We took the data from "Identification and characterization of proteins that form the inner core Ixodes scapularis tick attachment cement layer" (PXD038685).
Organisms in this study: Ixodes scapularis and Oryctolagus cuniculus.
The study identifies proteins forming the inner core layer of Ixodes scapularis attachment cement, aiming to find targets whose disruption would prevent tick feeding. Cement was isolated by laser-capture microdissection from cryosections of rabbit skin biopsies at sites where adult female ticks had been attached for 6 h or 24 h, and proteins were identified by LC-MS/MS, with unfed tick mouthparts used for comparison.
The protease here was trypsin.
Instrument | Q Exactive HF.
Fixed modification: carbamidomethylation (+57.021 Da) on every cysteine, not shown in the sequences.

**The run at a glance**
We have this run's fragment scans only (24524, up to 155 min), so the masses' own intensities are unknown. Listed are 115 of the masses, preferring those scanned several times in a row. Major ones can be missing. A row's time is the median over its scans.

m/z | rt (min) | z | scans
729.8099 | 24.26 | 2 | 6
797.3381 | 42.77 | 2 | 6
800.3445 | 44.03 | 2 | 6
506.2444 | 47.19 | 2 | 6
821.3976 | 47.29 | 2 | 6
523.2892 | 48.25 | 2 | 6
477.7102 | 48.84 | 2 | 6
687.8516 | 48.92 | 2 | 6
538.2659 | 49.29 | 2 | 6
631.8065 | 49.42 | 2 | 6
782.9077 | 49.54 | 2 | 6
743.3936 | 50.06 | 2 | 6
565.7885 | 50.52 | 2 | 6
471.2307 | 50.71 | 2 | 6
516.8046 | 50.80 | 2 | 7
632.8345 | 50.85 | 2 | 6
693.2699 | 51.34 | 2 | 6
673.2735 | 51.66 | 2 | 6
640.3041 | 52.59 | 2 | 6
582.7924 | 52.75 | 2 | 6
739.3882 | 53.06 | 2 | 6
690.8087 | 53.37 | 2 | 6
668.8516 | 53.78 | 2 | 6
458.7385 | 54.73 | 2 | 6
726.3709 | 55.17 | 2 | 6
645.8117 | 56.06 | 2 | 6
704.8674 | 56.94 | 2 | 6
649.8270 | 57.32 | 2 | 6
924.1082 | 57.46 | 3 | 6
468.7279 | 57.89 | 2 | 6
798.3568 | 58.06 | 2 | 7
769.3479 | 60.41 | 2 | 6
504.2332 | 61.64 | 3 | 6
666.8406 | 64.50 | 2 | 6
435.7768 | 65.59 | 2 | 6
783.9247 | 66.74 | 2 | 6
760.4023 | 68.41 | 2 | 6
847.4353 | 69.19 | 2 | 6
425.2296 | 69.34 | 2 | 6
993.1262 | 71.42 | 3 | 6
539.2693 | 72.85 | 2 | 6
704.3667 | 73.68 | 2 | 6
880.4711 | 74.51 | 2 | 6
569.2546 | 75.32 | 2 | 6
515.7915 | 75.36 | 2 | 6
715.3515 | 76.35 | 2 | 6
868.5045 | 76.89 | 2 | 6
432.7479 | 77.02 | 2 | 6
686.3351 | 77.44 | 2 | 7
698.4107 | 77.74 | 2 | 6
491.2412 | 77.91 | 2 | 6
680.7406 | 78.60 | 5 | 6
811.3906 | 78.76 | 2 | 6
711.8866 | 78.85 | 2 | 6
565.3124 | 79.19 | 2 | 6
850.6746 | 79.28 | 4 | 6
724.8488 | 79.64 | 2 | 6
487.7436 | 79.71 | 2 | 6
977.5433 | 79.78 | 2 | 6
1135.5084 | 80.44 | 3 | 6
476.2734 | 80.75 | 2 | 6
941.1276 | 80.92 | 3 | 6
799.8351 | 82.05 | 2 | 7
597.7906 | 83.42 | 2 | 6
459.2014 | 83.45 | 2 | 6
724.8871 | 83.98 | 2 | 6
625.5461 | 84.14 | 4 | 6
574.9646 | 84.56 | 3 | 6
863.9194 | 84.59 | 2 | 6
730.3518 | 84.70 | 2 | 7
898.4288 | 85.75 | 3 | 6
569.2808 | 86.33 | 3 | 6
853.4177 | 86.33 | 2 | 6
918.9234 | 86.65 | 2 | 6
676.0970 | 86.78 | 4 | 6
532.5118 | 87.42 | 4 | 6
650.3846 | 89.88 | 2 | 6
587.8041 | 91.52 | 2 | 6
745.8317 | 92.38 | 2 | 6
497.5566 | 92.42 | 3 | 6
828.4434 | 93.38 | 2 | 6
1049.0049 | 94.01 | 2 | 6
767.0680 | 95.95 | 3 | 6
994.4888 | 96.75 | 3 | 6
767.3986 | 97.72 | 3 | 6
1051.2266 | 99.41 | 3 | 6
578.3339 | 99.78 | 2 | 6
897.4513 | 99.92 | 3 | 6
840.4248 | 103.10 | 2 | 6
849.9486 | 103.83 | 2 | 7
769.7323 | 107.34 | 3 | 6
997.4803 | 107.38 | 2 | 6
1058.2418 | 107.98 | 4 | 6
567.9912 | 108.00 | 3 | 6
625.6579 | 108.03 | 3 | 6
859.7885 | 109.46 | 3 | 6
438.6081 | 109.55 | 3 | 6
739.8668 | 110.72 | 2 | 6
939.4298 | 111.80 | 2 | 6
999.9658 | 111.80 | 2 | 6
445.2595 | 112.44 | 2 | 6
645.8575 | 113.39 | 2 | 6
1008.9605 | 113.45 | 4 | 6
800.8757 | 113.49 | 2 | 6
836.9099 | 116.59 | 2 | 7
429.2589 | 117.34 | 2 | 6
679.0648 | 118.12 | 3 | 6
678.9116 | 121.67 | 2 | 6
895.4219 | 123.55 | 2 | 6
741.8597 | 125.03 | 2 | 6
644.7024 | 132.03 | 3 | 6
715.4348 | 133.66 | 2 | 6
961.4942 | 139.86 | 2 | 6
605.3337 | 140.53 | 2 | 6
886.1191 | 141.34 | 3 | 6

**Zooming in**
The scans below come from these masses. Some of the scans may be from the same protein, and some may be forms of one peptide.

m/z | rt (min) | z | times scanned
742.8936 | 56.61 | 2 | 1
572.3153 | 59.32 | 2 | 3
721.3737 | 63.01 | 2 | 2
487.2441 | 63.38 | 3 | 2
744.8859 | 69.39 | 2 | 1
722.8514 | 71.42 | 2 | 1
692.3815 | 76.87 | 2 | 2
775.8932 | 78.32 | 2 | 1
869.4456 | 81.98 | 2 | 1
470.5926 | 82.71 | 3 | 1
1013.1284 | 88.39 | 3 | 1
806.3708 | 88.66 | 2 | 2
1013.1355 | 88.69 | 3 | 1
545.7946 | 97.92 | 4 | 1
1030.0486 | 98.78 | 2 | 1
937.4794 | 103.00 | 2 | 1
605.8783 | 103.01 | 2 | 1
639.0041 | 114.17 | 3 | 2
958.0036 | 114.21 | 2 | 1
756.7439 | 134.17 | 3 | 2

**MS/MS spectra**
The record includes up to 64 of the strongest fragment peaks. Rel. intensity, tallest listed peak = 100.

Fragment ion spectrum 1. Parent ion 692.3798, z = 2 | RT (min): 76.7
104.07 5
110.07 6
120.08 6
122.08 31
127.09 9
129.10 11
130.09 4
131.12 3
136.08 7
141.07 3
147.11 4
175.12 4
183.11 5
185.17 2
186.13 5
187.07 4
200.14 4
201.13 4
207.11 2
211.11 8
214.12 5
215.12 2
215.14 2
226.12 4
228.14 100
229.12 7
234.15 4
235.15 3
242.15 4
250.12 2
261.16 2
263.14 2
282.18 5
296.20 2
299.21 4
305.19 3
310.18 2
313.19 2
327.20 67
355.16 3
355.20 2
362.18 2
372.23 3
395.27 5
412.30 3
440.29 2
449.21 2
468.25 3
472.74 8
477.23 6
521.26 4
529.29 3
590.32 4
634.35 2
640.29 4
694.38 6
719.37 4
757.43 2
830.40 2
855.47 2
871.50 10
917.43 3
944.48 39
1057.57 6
Marked peaks:
129.10 y1-H2O
130.09 y1-NH3
147.11 y1
186.13 int NV-CO
187.07 int DA
200.14 a2
211.11 b2-NH3
214.12 int NV
226.12 int PQ
228.14 b2
234.15 y2
299.21 a3
305.19 y3
310.18 b3-NH3
327.20 b3
355.16 int PQE
412.30 a4
440.29 b4
468.25 int LPQE
472.74 y9 2+
477.23 y5
529.29 y10 2+
590.32 y6
719.37 y7
830.40 y8-NH3
944.48 y9
1057.57 y10
Leading candidate: INVLPQEIGDASK, probability 99%

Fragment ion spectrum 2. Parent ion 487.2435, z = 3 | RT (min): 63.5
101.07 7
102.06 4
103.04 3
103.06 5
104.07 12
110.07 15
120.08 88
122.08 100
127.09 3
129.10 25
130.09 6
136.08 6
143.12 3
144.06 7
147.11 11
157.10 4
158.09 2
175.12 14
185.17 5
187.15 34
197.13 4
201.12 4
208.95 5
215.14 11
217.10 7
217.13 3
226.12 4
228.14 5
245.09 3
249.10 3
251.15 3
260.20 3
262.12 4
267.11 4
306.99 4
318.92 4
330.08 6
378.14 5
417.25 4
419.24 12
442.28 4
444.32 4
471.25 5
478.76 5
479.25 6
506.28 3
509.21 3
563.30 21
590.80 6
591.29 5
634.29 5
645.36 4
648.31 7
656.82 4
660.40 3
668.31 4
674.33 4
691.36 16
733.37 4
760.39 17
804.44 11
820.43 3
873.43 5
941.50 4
Marked peaks:
101.07 imm Q
102.06 imm E
110.07 imm H
120.08 imm F
158.09 y1-NH3
175.12 y1
245.09 b2-NH3
262.12 b2
419.24 y3
471.25 y8 2+
506.28 y4
509.21 int NQEH
563.30 y5
590.80 y10-H2O 2+
591.29 y10-NH3 2+
634.29 b11-H2O 2+
648.31 y11-NH3 2+
656.82 y11 2+
674.33 y6-NH3
691.36 y6
804.44 y7
941.50 y8
Leading candidate: FNQEHIQGSPFR, probability 99%

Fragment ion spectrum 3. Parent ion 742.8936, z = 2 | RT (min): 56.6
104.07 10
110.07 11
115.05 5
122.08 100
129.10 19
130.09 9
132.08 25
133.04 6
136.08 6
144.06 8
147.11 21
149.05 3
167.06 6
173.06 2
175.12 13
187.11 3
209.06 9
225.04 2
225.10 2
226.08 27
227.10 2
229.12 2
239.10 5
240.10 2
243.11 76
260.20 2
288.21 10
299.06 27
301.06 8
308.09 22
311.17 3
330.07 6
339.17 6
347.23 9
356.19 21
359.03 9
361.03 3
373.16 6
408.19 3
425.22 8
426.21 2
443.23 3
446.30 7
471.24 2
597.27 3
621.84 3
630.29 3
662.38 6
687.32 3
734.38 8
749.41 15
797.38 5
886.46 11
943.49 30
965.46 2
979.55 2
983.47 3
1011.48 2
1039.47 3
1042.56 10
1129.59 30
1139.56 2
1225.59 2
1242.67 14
Marked peaks:
110.07 imm H
129.10 y1-H2O
130.09 y1-NH3
147.11 y1
187.11 int SV
225.10 b2-H2O
226.08 b2-NH3
229.12 int EV
243.11 b2
260.20 y2
339.17 b3-NH3
347.23 y3
356.19 b3
425.22 b4-H2O
443.23 b4
446.30 y4
621.84 y12 2+
662.38 y6
734.38 prec-NH3 2+
749.41 y7
886.46 y8
943.49 y9
1042.56 y10
1129.59 y11
1225.59 b12
1242.67 y12
Leading candidate: NQISVGHSSEVSLK, probability 99%

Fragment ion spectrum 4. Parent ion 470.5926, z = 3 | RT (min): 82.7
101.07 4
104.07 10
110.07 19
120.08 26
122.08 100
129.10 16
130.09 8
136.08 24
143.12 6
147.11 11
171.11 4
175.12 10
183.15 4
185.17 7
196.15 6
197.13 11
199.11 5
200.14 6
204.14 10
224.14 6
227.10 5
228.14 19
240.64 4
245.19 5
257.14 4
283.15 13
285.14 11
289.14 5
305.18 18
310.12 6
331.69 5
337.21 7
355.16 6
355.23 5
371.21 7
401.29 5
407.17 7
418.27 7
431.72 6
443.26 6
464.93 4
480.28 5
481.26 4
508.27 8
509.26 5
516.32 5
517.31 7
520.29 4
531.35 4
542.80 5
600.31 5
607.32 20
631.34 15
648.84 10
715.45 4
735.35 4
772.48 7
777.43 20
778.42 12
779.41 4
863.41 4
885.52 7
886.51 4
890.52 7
Marked peaks:
110.07 imm H
120.08 imm F
175.12 y1
183.15 a2
310.12 int N(deam)GH
407.17 int PN(deam)GH
520.29 y4
542.80 y10 2+
600.31 y11 2+
607.32 y5
648.84 y12 2+
777.43 y7
890.52 y8
Leading candidate: LPN(deam)GHLGISFTPR, probability 98%

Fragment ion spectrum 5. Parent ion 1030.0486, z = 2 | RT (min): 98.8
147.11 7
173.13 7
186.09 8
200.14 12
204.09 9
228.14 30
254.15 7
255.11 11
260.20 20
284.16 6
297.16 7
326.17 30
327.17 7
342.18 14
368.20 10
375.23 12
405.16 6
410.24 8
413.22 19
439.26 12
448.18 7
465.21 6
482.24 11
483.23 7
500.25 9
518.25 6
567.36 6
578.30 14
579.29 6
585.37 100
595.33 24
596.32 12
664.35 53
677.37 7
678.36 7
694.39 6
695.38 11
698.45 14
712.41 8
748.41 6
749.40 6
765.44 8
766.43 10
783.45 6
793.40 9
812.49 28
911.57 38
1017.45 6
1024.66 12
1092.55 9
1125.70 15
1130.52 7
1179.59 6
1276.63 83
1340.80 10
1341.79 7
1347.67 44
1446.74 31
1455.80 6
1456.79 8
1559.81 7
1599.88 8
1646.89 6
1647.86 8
Marked peaks:
147.11 y1
186.09 int NA
200.14 a2
228.14 b2
260.20 y2
342.18 b3
405.16 int PCF
413.22 b4
482.24 b5-H2O
500.25 b5
518.25 int PCFL
595.33 b6-H2O
664.35 y5
694.39 b7-H2O
695.38 b7-NH3
712.41 b7
765.44 b8-H2O
783.45 b8
793.40 y6
1092.55 y9
1179.59 y10
1276.63 y11
1347.67 y12
1446.74 y13
Leading candidate: NLNASIVAPSGLEEPCFLK, probability 90%

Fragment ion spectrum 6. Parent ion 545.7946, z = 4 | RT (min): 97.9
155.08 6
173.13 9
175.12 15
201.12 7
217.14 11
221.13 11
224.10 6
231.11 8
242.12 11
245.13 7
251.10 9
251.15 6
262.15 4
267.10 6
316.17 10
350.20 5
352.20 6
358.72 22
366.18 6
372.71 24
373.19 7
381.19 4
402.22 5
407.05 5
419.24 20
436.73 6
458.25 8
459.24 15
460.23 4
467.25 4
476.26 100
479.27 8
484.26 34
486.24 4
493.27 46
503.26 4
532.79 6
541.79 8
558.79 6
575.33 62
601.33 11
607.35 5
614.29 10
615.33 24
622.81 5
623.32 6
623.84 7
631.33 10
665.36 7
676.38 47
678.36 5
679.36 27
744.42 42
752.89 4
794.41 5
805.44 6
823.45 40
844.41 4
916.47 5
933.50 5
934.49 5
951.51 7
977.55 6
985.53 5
Marked peaks:
155.08 int PG
173.13 int TV-CO
175.12 y1
201.12 int TV
217.14 int PF-CO
224.10 int PGS-H2O
242.12 int PGS
245.13 int PF
251.15 int IH
316.17 b5 2+
366.18 int DIH
372.71 b6 2+
381.19 b3
402.22 y3-NH3
419.24 y3
459.24 y4-NH3
467.25 y8-H2O 2+
476.26 y4
479.27 int DIHI
484.26 b9-H2O 2+
486.24 int PGSPF
493.27 b9 2+
532.79 b10-H2O 2+
541.79 b10 2+
575.33 y5
614.29 int PGSPFQ
615.33 b11 2+
631.33 b5
676.38 y6
679.36 b12 2+
744.42 b6
752.89 b13 2+
794.41 b14-H2O 2+
805.44 y7-H2O
823.45 y7
933.50 y8-H2O
934.49 y8-NH3
951.51 y8
985.53 b9
Leading candidate: HKDIHIPGSPFQFTVGPFR, probability 99%

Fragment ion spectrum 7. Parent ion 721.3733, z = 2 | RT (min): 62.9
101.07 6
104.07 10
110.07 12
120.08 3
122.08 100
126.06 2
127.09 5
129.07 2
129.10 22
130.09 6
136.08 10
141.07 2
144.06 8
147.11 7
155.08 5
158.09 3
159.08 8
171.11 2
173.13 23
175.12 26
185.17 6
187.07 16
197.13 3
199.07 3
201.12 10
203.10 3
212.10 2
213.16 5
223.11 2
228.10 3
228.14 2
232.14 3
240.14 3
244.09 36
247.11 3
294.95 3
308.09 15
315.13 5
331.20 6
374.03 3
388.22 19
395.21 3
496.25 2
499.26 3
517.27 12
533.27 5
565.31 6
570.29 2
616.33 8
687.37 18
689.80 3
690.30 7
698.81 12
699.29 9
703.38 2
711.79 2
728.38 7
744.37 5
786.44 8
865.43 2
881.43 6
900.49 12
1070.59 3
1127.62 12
Marked peaks:
129.10 y1-H2O
130.09 y1-NH3
147.11 y1
159.08 a2
187.07 b2
228.14 int GGL
244.09 b3
315.13 b4
331.20 y3
388.22 y4
499.26 y5-H2O
517.27 y5
616.33 y6
687.37 y7
786.44 y8
900.49 y9
1070.59 y11
1127.62 y12
Leading candidate: DAGAGGLNVAVEGPSK, probability 99%

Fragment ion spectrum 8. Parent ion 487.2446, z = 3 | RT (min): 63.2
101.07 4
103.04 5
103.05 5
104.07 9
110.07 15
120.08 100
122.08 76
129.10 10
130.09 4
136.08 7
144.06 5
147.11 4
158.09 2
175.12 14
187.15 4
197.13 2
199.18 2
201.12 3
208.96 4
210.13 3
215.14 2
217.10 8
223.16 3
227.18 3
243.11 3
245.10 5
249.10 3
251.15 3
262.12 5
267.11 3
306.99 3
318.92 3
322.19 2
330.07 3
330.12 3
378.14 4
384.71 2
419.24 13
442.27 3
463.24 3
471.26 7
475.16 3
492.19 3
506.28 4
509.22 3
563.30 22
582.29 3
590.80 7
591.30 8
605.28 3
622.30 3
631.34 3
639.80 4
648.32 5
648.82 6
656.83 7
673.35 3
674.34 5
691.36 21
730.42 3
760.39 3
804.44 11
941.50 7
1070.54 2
The same precursor as scan 2 and at about the same time. Recurring here: that scan's y3, y4, y5, y6, y7, y8, y8 2+ and y11 2+.
Marked peaks:
101.07 imm Q
110.07 imm H
120.08 imm F
158.09 y1-NH3
175.12 y1
210.13 y3 2+
223.16 int HI-CO
243.11 int NQ
245.10 b2-NH3
249.10 int EH-H2O
251.15 int HI
262.12 b2
267.11 int EH
322.19 y2
419.24 y3
471.26 y8 2+
506.28 y4
509.22 int NQEH
563.30 y5
590.80 y10-H2O 2+
591.30 y10-NH3 2+
648.32 y11-NH3 2+
648.82 y11-NH3 2+ iso1
656.83 y11 2+
673.35 y6-H2O
674.34 y6-NH3
691.36 y6
804.44 y7
941.50 y8
1070.54 y9
Leading candidate: FNQEHIQGSPFR, probability 99%

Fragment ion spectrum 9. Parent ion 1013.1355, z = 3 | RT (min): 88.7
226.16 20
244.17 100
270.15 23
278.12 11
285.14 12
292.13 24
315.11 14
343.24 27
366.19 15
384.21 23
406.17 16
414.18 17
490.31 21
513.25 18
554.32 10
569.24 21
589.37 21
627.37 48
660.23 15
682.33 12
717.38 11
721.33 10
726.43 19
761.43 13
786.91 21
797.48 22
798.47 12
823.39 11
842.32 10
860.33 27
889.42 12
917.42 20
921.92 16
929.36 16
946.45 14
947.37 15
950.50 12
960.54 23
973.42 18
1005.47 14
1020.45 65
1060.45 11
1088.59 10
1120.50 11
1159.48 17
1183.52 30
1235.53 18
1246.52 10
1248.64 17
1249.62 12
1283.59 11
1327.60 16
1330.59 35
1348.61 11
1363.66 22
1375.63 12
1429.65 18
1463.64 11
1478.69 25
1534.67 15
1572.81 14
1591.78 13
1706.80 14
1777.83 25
Marked peaks:
226.16 y2-H2O
244.17 y2
270.15 b3-H2O
343.24 y3
384.21 int VHF
490.31 y4
627.37 y5
682.33 y11 2+
726.43 y6
797.48 y7
889.42 y15 2+
917.42 y25 3+
960.54 y8
1088.59 y9
1248.64 y10
1283.59 y23 2+
1363.66 y11
1375.63 y25 2+
1478.69 y12
1591.78 y13
1706.80 y14
1777.83 y15
Leading candidate: VTSPSGSSEDAEIADLDDCQYAVHFVPK, probability 99%

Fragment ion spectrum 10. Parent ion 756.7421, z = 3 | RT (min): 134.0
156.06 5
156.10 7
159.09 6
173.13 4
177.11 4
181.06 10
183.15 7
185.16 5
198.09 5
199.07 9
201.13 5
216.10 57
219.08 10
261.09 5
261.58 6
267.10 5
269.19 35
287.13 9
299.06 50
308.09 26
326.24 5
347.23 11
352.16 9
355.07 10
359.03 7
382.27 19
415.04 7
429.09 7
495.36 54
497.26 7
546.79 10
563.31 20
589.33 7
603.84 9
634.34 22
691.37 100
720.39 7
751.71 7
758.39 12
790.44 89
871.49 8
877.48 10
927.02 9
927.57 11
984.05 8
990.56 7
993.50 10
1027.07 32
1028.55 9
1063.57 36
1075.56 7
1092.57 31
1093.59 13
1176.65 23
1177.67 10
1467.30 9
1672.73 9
Marked peaks:
173.13 int IS-CO
198.09 b2-H2O
199.07 b2-NH3
201.13 int IS
216.10 b2
287.13 b3
347.23 y3
352.16 int VDH
497.26 b9 2+
546.79 b10 2+
563.31 y5
634.34 y6
691.37 y7
790.44 y8
871.49 y9-H2O
927.02 y18 2+
993.50 b9
1027.07 y20 2+
1063.57 y11
1075.56 b10-NH3
1092.57 b10
1176.65 y12
Leading candidate: SQAELLVDHVISSVVGASESLK, probability 90%

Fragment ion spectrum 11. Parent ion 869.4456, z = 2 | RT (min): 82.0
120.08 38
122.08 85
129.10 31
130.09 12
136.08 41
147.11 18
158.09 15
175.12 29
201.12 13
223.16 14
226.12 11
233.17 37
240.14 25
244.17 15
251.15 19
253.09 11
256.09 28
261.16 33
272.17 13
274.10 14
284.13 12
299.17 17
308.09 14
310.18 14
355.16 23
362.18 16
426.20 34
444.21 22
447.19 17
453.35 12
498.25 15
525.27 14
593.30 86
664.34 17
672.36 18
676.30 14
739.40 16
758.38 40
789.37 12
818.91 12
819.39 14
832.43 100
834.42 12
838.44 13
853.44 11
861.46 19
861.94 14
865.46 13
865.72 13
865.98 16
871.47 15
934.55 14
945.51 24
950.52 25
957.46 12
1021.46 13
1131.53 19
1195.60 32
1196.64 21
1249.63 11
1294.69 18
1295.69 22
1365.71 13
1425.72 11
Marked peaks:
129.10 y1-H2O
130.09 y1-NH3
136.08 imm Y
147.11 y1
226.12 int APG
240.14 int PAA
256.09 b3-H2O
274.10 b3
284.13 int PGE
310.18 y2
355.16 b4-H2O
426.20 b5-H2O
444.21 b5
447.19 int PGEY
525.27 b6-H2O
593.30 y5
664.34 y6
832.43 y8
945.51 y9
1195.60 y11
1294.69 y12
1295.69 y12 iso1
1365.71 y13
Leading candidate: DGTVAVSYLPAAPGEYK, probability 99%

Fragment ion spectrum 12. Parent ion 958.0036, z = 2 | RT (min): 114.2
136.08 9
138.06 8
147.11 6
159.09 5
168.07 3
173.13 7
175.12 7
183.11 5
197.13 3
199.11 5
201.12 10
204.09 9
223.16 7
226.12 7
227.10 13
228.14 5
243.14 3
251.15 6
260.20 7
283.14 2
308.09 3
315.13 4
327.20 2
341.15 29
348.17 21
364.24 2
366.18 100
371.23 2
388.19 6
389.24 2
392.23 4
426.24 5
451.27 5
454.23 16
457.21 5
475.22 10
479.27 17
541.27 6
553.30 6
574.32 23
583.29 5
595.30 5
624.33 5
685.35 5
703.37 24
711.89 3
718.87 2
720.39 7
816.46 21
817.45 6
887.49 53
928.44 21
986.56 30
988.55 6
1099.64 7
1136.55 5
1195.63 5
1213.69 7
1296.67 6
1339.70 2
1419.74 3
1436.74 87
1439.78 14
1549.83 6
Relative to scan 6, the neutral mass is about 265.16 Da lighter. Recurring here: that scan's y1. Moved by the same mass: that scan's b5 to 366.18 (b3 here), b6 to 479.27 (b4 here).
Marked peaks:
175.12 y1
201.12 a2
348.17 b3-H2O
364.24 int IHI
366.18 b3
451.27 a4
479.27 b4
718.87 y13 2+
1195.63 y10
1339.70 y12
1419.74 y13-NH3
1436.74 y13
1549.83 y14
Leading candidate: DIHIPGSPFQFTVGPFR, probability 90%

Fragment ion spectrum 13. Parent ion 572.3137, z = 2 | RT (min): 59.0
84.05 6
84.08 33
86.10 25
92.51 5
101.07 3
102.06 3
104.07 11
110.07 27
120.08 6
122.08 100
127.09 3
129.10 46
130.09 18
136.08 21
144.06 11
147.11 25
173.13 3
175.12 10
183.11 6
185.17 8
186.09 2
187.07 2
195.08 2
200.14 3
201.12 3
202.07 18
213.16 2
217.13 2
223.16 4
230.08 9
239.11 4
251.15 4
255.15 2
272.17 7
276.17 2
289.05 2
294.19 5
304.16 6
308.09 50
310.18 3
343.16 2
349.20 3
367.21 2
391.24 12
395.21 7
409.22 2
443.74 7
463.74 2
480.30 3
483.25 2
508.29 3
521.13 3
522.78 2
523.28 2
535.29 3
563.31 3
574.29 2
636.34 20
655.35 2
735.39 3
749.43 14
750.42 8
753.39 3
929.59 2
Marked peaks:
84.08 imm K-NH3
86.10 imm L/I
110.07 imm H
120.08 imm F
129.10 a2
130.09 y1-NH3
147.11 y1
276.17 y2-H2O
294.19 y2
343.16 int TGSP
367.21 a4
391.24 y3
395.21 b4
409.22 int GTHI
443.74 y8 2+
480.30 a5
508.29 b5
522.78 y10 2+
535.29 y5
563.31 prec-H2O 2+
636.34 y6
735.39 b8-H2O
749.43 y7
753.39 b8
Leading candidate: VGTHITGSPFK, probability 98%

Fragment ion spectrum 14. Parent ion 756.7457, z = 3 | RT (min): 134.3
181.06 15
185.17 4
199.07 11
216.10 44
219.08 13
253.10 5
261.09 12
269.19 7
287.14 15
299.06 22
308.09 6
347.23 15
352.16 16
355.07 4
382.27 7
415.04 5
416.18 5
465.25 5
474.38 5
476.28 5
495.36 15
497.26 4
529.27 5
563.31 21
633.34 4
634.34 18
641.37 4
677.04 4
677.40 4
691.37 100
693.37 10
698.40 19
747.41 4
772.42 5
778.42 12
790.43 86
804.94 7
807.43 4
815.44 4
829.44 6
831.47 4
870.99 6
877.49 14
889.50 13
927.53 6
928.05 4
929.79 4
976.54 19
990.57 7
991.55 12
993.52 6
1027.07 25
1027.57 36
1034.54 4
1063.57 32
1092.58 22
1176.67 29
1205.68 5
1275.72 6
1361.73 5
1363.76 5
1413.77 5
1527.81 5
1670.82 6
Same precursor as scan 10 and at about the same time. Shared peaks include scan 10's y3, y5, y6, y7, y8, y11, y12 and y20 2+.
Marked peaks:
199.07 b2-NH3
216.10 b2
253.10 int DH
287.14 b3
347.23 y3
352.16 int VDH
416.18 b4
476.28 y4
497.26 b9 2+
529.27 b5
563.31 y5
634.34 y6
691.37 y7
698.40 y14-NH3 2+
772.42 y8-H2O
790.43 y8
804.94 y16-H2O 2+
889.50 y9
976.54 y10
991.55 y19 2+
993.52 b9
1027.07 y20 2+
1027.57 y20 2+ iso1
1063.57 y11
1092.58 b10
1176.67 y12
1205.68 b11
1275.72 y13
1361.73 b13-H2O
1527.81 y15
Leading candidate: SQAELLVDHVISSVVGASESLK, probability 99%

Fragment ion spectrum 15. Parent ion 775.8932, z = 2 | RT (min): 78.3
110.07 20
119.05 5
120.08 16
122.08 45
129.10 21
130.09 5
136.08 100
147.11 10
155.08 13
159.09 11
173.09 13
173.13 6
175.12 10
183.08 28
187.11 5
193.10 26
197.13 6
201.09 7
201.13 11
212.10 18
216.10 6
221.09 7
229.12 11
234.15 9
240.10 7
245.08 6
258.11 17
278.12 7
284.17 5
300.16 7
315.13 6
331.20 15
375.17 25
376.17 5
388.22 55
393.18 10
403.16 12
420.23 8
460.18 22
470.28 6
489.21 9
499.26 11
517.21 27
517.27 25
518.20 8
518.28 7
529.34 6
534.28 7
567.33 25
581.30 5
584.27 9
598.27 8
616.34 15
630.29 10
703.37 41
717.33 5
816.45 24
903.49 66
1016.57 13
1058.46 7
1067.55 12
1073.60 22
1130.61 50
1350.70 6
Marked peaks:
129.10 y1-H2O
130.09 y1-NH3
136.08 imm Y
147.11 y1
155.08 int GP
173.09 a2
173.13 int LS-CO
183.08 b2-H2O
187.11 int SV
193.10 int GY-CO
201.09 b2
201.13 int LS
221.09 int GY
229.12 int VE
234.15 y2
240.10 b3-H2O
258.11 b3
278.12 int GYG
331.20 y3
388.22 y4
403.16 b4-H2O
460.18 b5-H2O
499.26 y5-H2O
517.21 b6-H2O
517.27 y5
616.34 y6
630.29 b7-H2O
703.37 y7
717.33 b8-H2O
816.45 y8
903.49 y9
1016.57 y10
1073.60 y11
1130.61 y12
1350.70 y14
Leading candidate: EAGYGGLSLSVEGPSK, probability 99%

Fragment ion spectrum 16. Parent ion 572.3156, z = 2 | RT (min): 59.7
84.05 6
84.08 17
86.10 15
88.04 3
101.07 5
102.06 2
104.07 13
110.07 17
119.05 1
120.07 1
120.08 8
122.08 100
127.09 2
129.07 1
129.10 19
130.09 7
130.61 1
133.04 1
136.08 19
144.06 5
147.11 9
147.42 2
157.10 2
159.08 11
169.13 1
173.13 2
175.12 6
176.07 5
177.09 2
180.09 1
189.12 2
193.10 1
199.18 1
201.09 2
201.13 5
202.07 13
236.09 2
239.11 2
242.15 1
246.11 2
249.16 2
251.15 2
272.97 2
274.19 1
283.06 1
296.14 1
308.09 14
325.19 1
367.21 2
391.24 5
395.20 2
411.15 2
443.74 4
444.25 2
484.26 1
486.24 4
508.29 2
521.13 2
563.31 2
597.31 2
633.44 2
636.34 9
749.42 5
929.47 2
The same precursor as scan 13. Shared peaks include scan 13's b4, b5, y1, y3, y6, y7 and y8 2+.
Marked peaks:
84.08 imm K-NH3
86.10 imm L/I
110.07 imm H
120.08 imm F
129.10 a2
130.09 y1-NH3
147.11 y1
157.10 b2
246.11 int TGS
296.14 int GTH
391.24 y3
395.20 b4
443.74 y8 2+
508.29 b5
563.31 prec-H2O 2+
636.34 y6
749.42 y7
Leading candidate: VGTHITGSPFK, probability 99%

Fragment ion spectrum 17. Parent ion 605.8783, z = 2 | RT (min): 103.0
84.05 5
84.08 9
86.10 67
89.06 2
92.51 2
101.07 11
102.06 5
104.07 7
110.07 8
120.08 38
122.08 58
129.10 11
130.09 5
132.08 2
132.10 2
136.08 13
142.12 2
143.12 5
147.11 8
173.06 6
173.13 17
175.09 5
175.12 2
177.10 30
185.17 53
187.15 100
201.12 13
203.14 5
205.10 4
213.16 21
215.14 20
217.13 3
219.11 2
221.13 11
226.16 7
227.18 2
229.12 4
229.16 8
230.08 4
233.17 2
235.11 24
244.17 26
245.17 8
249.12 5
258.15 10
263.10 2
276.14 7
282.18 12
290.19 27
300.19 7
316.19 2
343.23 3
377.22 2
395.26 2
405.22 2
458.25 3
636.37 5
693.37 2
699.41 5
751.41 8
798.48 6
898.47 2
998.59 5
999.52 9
Marked peaks:
84.05 imm E-H2O
84.08 imm K-NH3
86.10 imm L/I
102.06 imm E
129.10 y1-H2O
130.09 y1-NH3
147.11 y1
185.17 a2
213.16 b2
226.16 y2-H2O
244.17 y2
282.18 b3-H2O
300.19 b3
343.23 y3
395.26 b4-H2O
699.41 y6
798.48 y7
998.59 y9
Leading candidate: VLSIVENLVPK, probability 99%

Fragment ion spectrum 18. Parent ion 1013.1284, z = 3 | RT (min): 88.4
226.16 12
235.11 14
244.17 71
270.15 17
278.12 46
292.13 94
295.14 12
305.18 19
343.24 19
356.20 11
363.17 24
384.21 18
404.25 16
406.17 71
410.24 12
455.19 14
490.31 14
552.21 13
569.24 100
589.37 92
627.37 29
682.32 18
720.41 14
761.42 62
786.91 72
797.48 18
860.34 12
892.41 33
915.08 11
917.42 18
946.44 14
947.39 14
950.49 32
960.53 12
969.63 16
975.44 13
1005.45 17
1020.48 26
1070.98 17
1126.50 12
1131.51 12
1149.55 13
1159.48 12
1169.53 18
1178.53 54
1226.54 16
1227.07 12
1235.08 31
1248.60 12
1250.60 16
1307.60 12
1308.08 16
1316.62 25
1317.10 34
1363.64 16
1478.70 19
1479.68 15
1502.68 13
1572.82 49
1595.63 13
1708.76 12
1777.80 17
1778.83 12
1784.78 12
The same precursor as scan 9 and at about the same time. The peaks in common include scan 9's y4, y5, y8, y11, y11 2+, y12, y15 and y25 3+.
Marked peaks:
226.16 y2-H2O
244.17 y2
270.15 b3-H2O
343.24 y3
490.31 y4
627.37 y5
682.32 y11 2+
917.42 y25 3+
947.39 b10
960.53 y8
1248.60 y10
1363.64 y11
1478.70 y12
1777.80 y15
Leading candidate: VTSPSGSSEDAEIADLDDCQYAVHFVPK, probability 90%

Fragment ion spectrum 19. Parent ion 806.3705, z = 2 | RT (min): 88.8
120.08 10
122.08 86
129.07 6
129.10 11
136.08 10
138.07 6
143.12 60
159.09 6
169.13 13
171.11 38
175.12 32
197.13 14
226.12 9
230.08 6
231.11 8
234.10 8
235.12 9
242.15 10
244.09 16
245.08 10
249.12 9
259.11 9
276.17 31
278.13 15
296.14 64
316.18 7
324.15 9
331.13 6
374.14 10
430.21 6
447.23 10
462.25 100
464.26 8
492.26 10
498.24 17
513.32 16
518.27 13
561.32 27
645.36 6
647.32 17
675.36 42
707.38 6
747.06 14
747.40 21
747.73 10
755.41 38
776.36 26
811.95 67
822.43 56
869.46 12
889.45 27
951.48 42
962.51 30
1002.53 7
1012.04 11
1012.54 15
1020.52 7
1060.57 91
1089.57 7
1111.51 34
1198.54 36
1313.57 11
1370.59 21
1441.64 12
Marked peaks:
120.08 imm F
129.07 int AG
143.12 a2
159.09 imm W
171.11 b2
175.12 y1
242.15 b3
244.09 int AGD
276.17 y2
331.13 int AGDS
462.25 y3
561.32 y4
675.36 y5
822.43 y6
951.48 y7
1111.51 y8
1198.54 y9
1313.57 y10
1370.59 y11
1441.64 y12
Leading candidate: GIAGDSCEFNVWTR, probability 99%

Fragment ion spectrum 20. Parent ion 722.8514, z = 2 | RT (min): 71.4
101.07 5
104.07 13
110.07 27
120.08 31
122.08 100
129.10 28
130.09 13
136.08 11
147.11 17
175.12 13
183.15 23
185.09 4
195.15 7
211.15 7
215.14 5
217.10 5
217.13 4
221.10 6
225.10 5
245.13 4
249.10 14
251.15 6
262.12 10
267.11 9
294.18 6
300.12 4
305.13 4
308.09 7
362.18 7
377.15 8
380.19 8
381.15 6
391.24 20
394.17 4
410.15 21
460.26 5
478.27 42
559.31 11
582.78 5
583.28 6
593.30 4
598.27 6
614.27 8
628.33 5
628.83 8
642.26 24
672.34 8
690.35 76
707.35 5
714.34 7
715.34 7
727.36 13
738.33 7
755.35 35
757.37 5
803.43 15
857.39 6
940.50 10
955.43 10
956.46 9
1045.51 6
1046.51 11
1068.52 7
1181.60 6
Marked peaks:
101.07 imm Q
110.07 imm H
120.08 imm F
129.10 y1-H2O
130.09 y1-NH3
147.11 y1
183.15 int IP-CO
185.09 int SP
211.15 int IP
217.13 int PF-CO
245.13 int PF
251.15 int HI
262.12 b2
294.18 y2
300.12 int PDS
377.15 b3
381.15 int DQH
391.24 y3
460.26 y4-H2O
478.27 y4
593.30 y5
614.27 a5
642.26 b5
672.34 y6-H2O
690.35 y6
714.34 prec-NH3 2+
727.36 a6
738.33 b6-NH3
755.35 b6
803.43 y7
940.50 y8
Leading candidate: FNDQHIPDSPFK, probability 99%

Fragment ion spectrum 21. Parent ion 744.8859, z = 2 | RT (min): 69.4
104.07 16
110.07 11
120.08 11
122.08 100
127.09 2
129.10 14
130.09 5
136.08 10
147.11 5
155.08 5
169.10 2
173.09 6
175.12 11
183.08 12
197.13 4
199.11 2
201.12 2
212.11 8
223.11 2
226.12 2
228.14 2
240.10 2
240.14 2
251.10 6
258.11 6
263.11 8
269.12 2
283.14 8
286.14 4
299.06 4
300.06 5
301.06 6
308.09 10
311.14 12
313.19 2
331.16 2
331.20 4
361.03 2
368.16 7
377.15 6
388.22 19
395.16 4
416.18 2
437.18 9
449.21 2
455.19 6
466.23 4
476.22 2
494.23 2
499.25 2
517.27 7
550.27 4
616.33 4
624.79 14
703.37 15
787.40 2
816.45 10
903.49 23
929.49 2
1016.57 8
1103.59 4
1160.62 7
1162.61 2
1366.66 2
Marked peaks:
129.10 y1-H2O
130.09 y1-NH3
147.11 y1
173.09 a2
183.08 b2-H2O
240.10 b3-H2O
258.11 b3
286.14 int VEG
311.14 b4-H2O
313.19 y3-H2O
331.20 y3
368.16 b5-H2O
388.22 y4
455.19 b6-H2O
499.25 y5-H2O
517.27 y5
616.33 y6
703.37 y7
816.45 y8
903.49 y9
1016.57 y10
1103.59 y11
1160.62 y12
Leading candidate: EAGAGSLSLSVEGPSK, probability 99%

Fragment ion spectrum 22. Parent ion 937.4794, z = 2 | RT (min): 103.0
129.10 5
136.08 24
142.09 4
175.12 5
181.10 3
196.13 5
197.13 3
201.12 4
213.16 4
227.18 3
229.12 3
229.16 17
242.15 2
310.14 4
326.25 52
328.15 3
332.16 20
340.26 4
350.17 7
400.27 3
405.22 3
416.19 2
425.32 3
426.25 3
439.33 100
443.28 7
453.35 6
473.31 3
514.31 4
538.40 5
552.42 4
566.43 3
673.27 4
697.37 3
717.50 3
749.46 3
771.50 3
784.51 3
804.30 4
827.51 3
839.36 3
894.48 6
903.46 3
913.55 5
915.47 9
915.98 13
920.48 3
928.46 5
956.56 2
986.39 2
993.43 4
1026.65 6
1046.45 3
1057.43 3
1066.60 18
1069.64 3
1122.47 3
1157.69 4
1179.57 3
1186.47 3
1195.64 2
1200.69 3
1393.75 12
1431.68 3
Marked peaks:
129.10 y1-H2O
136.08 imm Y
310.14 int PTE-H2O
328.15 int PTE
332.16 b3-H2O
350.17 b3
473.31 y4
697.37 y12 2+
749.46 y6
928.46 prec-H2O 2+
1066.60 y9
1195.64 y10
1393.75 y12
Leading candidate: VSYMPTEPGYYIVNLK, probability 90%

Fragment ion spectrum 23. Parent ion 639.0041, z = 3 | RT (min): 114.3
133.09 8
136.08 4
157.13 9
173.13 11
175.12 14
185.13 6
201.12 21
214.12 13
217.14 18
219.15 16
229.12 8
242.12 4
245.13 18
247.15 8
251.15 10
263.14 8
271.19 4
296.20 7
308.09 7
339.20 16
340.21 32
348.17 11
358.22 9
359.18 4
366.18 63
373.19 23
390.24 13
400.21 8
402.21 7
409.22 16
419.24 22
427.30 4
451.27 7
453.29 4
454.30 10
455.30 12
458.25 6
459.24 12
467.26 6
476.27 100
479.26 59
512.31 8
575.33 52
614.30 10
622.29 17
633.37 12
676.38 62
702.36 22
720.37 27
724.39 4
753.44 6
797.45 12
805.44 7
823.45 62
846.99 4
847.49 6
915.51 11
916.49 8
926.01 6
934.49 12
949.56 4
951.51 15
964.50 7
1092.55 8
The same neutral mass as scan 12, in a different charge state and at about the same time. Shared peaks include scan 12's b3, b4 and y1.
Marked peaks:
175.12 y1
201.12 a2
217.14 int PF-CO
229.12 b2
242.12 int PGS
245.13 int PF
251.15 int IH
348.17 b3-H2O
366.18 b3
373.19 int PFQ
400.21 b8-H2O 2+
402.21 y3-NH3
409.22 b8 2+
419.24 y3
451.27 a4
459.24 y4-NH3
467.26 y8-H2O 2+
476.27 y4
479.26 b4
575.33 y5
614.30 int PGSPFQ
676.38 y6
702.36 b7-H2O
720.37 b7
805.44 y7-H2O
823.45 y7
934.49 y8-NH3
951.51 y8
964.50 b9
1092.55 b10
Leading candidate: DIHIPGSPFQFTVGPFR, probability 99%

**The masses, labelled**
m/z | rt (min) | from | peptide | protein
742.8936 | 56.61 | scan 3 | NQISVGHSSEVSLK | Uncharacterized protein (B7QB85)
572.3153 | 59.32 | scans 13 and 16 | VGTHITGSPFK | Uncharacterized protein (B7QB85)
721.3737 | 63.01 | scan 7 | DAGAGGLNVAVEGPSK | Uncharacterized protein (B7QB85)
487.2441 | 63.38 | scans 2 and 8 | FNQEHIQGSPFR | Uncharacterized protein (B7QB85)
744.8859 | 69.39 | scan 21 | EAGAGSLSLSVEGPSK | Uncharacterized protein (B7QB85)
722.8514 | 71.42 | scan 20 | FNDQHIPDSPFK | Uncharacterized protein (B7QB85)
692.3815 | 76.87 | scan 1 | INVLPQEIGDASK | Uncharacterized protein (B7QB85)
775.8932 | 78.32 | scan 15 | EAGYGGLSLSVEGPSK | Uncharacterized protein (B7QB85)
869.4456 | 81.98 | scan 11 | DGTVAVSYLPAAPGEYK | Uncharacterized protein (B7QB85)
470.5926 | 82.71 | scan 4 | LPN(deam)GHLGISFTPR | Uncharacterized protein (B7QB85)
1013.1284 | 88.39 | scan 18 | VTSPSGSSEDAEIADLDDCQYAVHFVPK | Uncharacterized protein (B7QB85)
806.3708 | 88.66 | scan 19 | GIAGDSCEFNVWTR | Uncharacterized protein (B7QB85)
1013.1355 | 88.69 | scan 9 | VTSPSGSSEDAEIADLDDCQYAVHFVPK | Uncharacterized protein (B7QB85)
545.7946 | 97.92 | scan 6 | HKDIHIPGSPFQFTVGPFR | Uncharacterized protein (B7QB85)
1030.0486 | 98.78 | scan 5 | NLNASIVAPSGLEEPCFLK | Uncharacterized protein (B7QB85)
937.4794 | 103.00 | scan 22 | VSYMPTEPGYYIVNLK | Uncharacterized protein (B7QB85)
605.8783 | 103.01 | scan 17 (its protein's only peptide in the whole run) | VLSIVENLVPK | Uncharacterized protein (B7P4T0) (rests on one peptide)
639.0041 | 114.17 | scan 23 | DIHIPGSPFQFTVGPFR | Uncharacterized protein (B7QB85)
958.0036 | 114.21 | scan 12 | DIHIPGSPFQFTVGPFR | Uncharacterized protein (B7QB85)
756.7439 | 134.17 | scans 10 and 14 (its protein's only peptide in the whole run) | SQAELLVDHVISSVVGASESLK | Putative microtubule-associated protein futsch (A0A4D5RTC1) (rests on one peptide)

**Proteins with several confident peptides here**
- Scans 1, 2, 3, 4, 5, 6, 7, 8, 9, 11, 12, 13, 15, 16, 18, 19, 20, 21, 22 and 23: 16 peptides of Uncharacterized protein (IscW_ISCW022060, B7QB85). These scans cover residues 37-48, 83-98, 108-124, 151-164, 172-190, 192-204, 216-239, 264-279, 294-309, 370-397, 408-426, 443-472 and 503-514 of its 834 residues.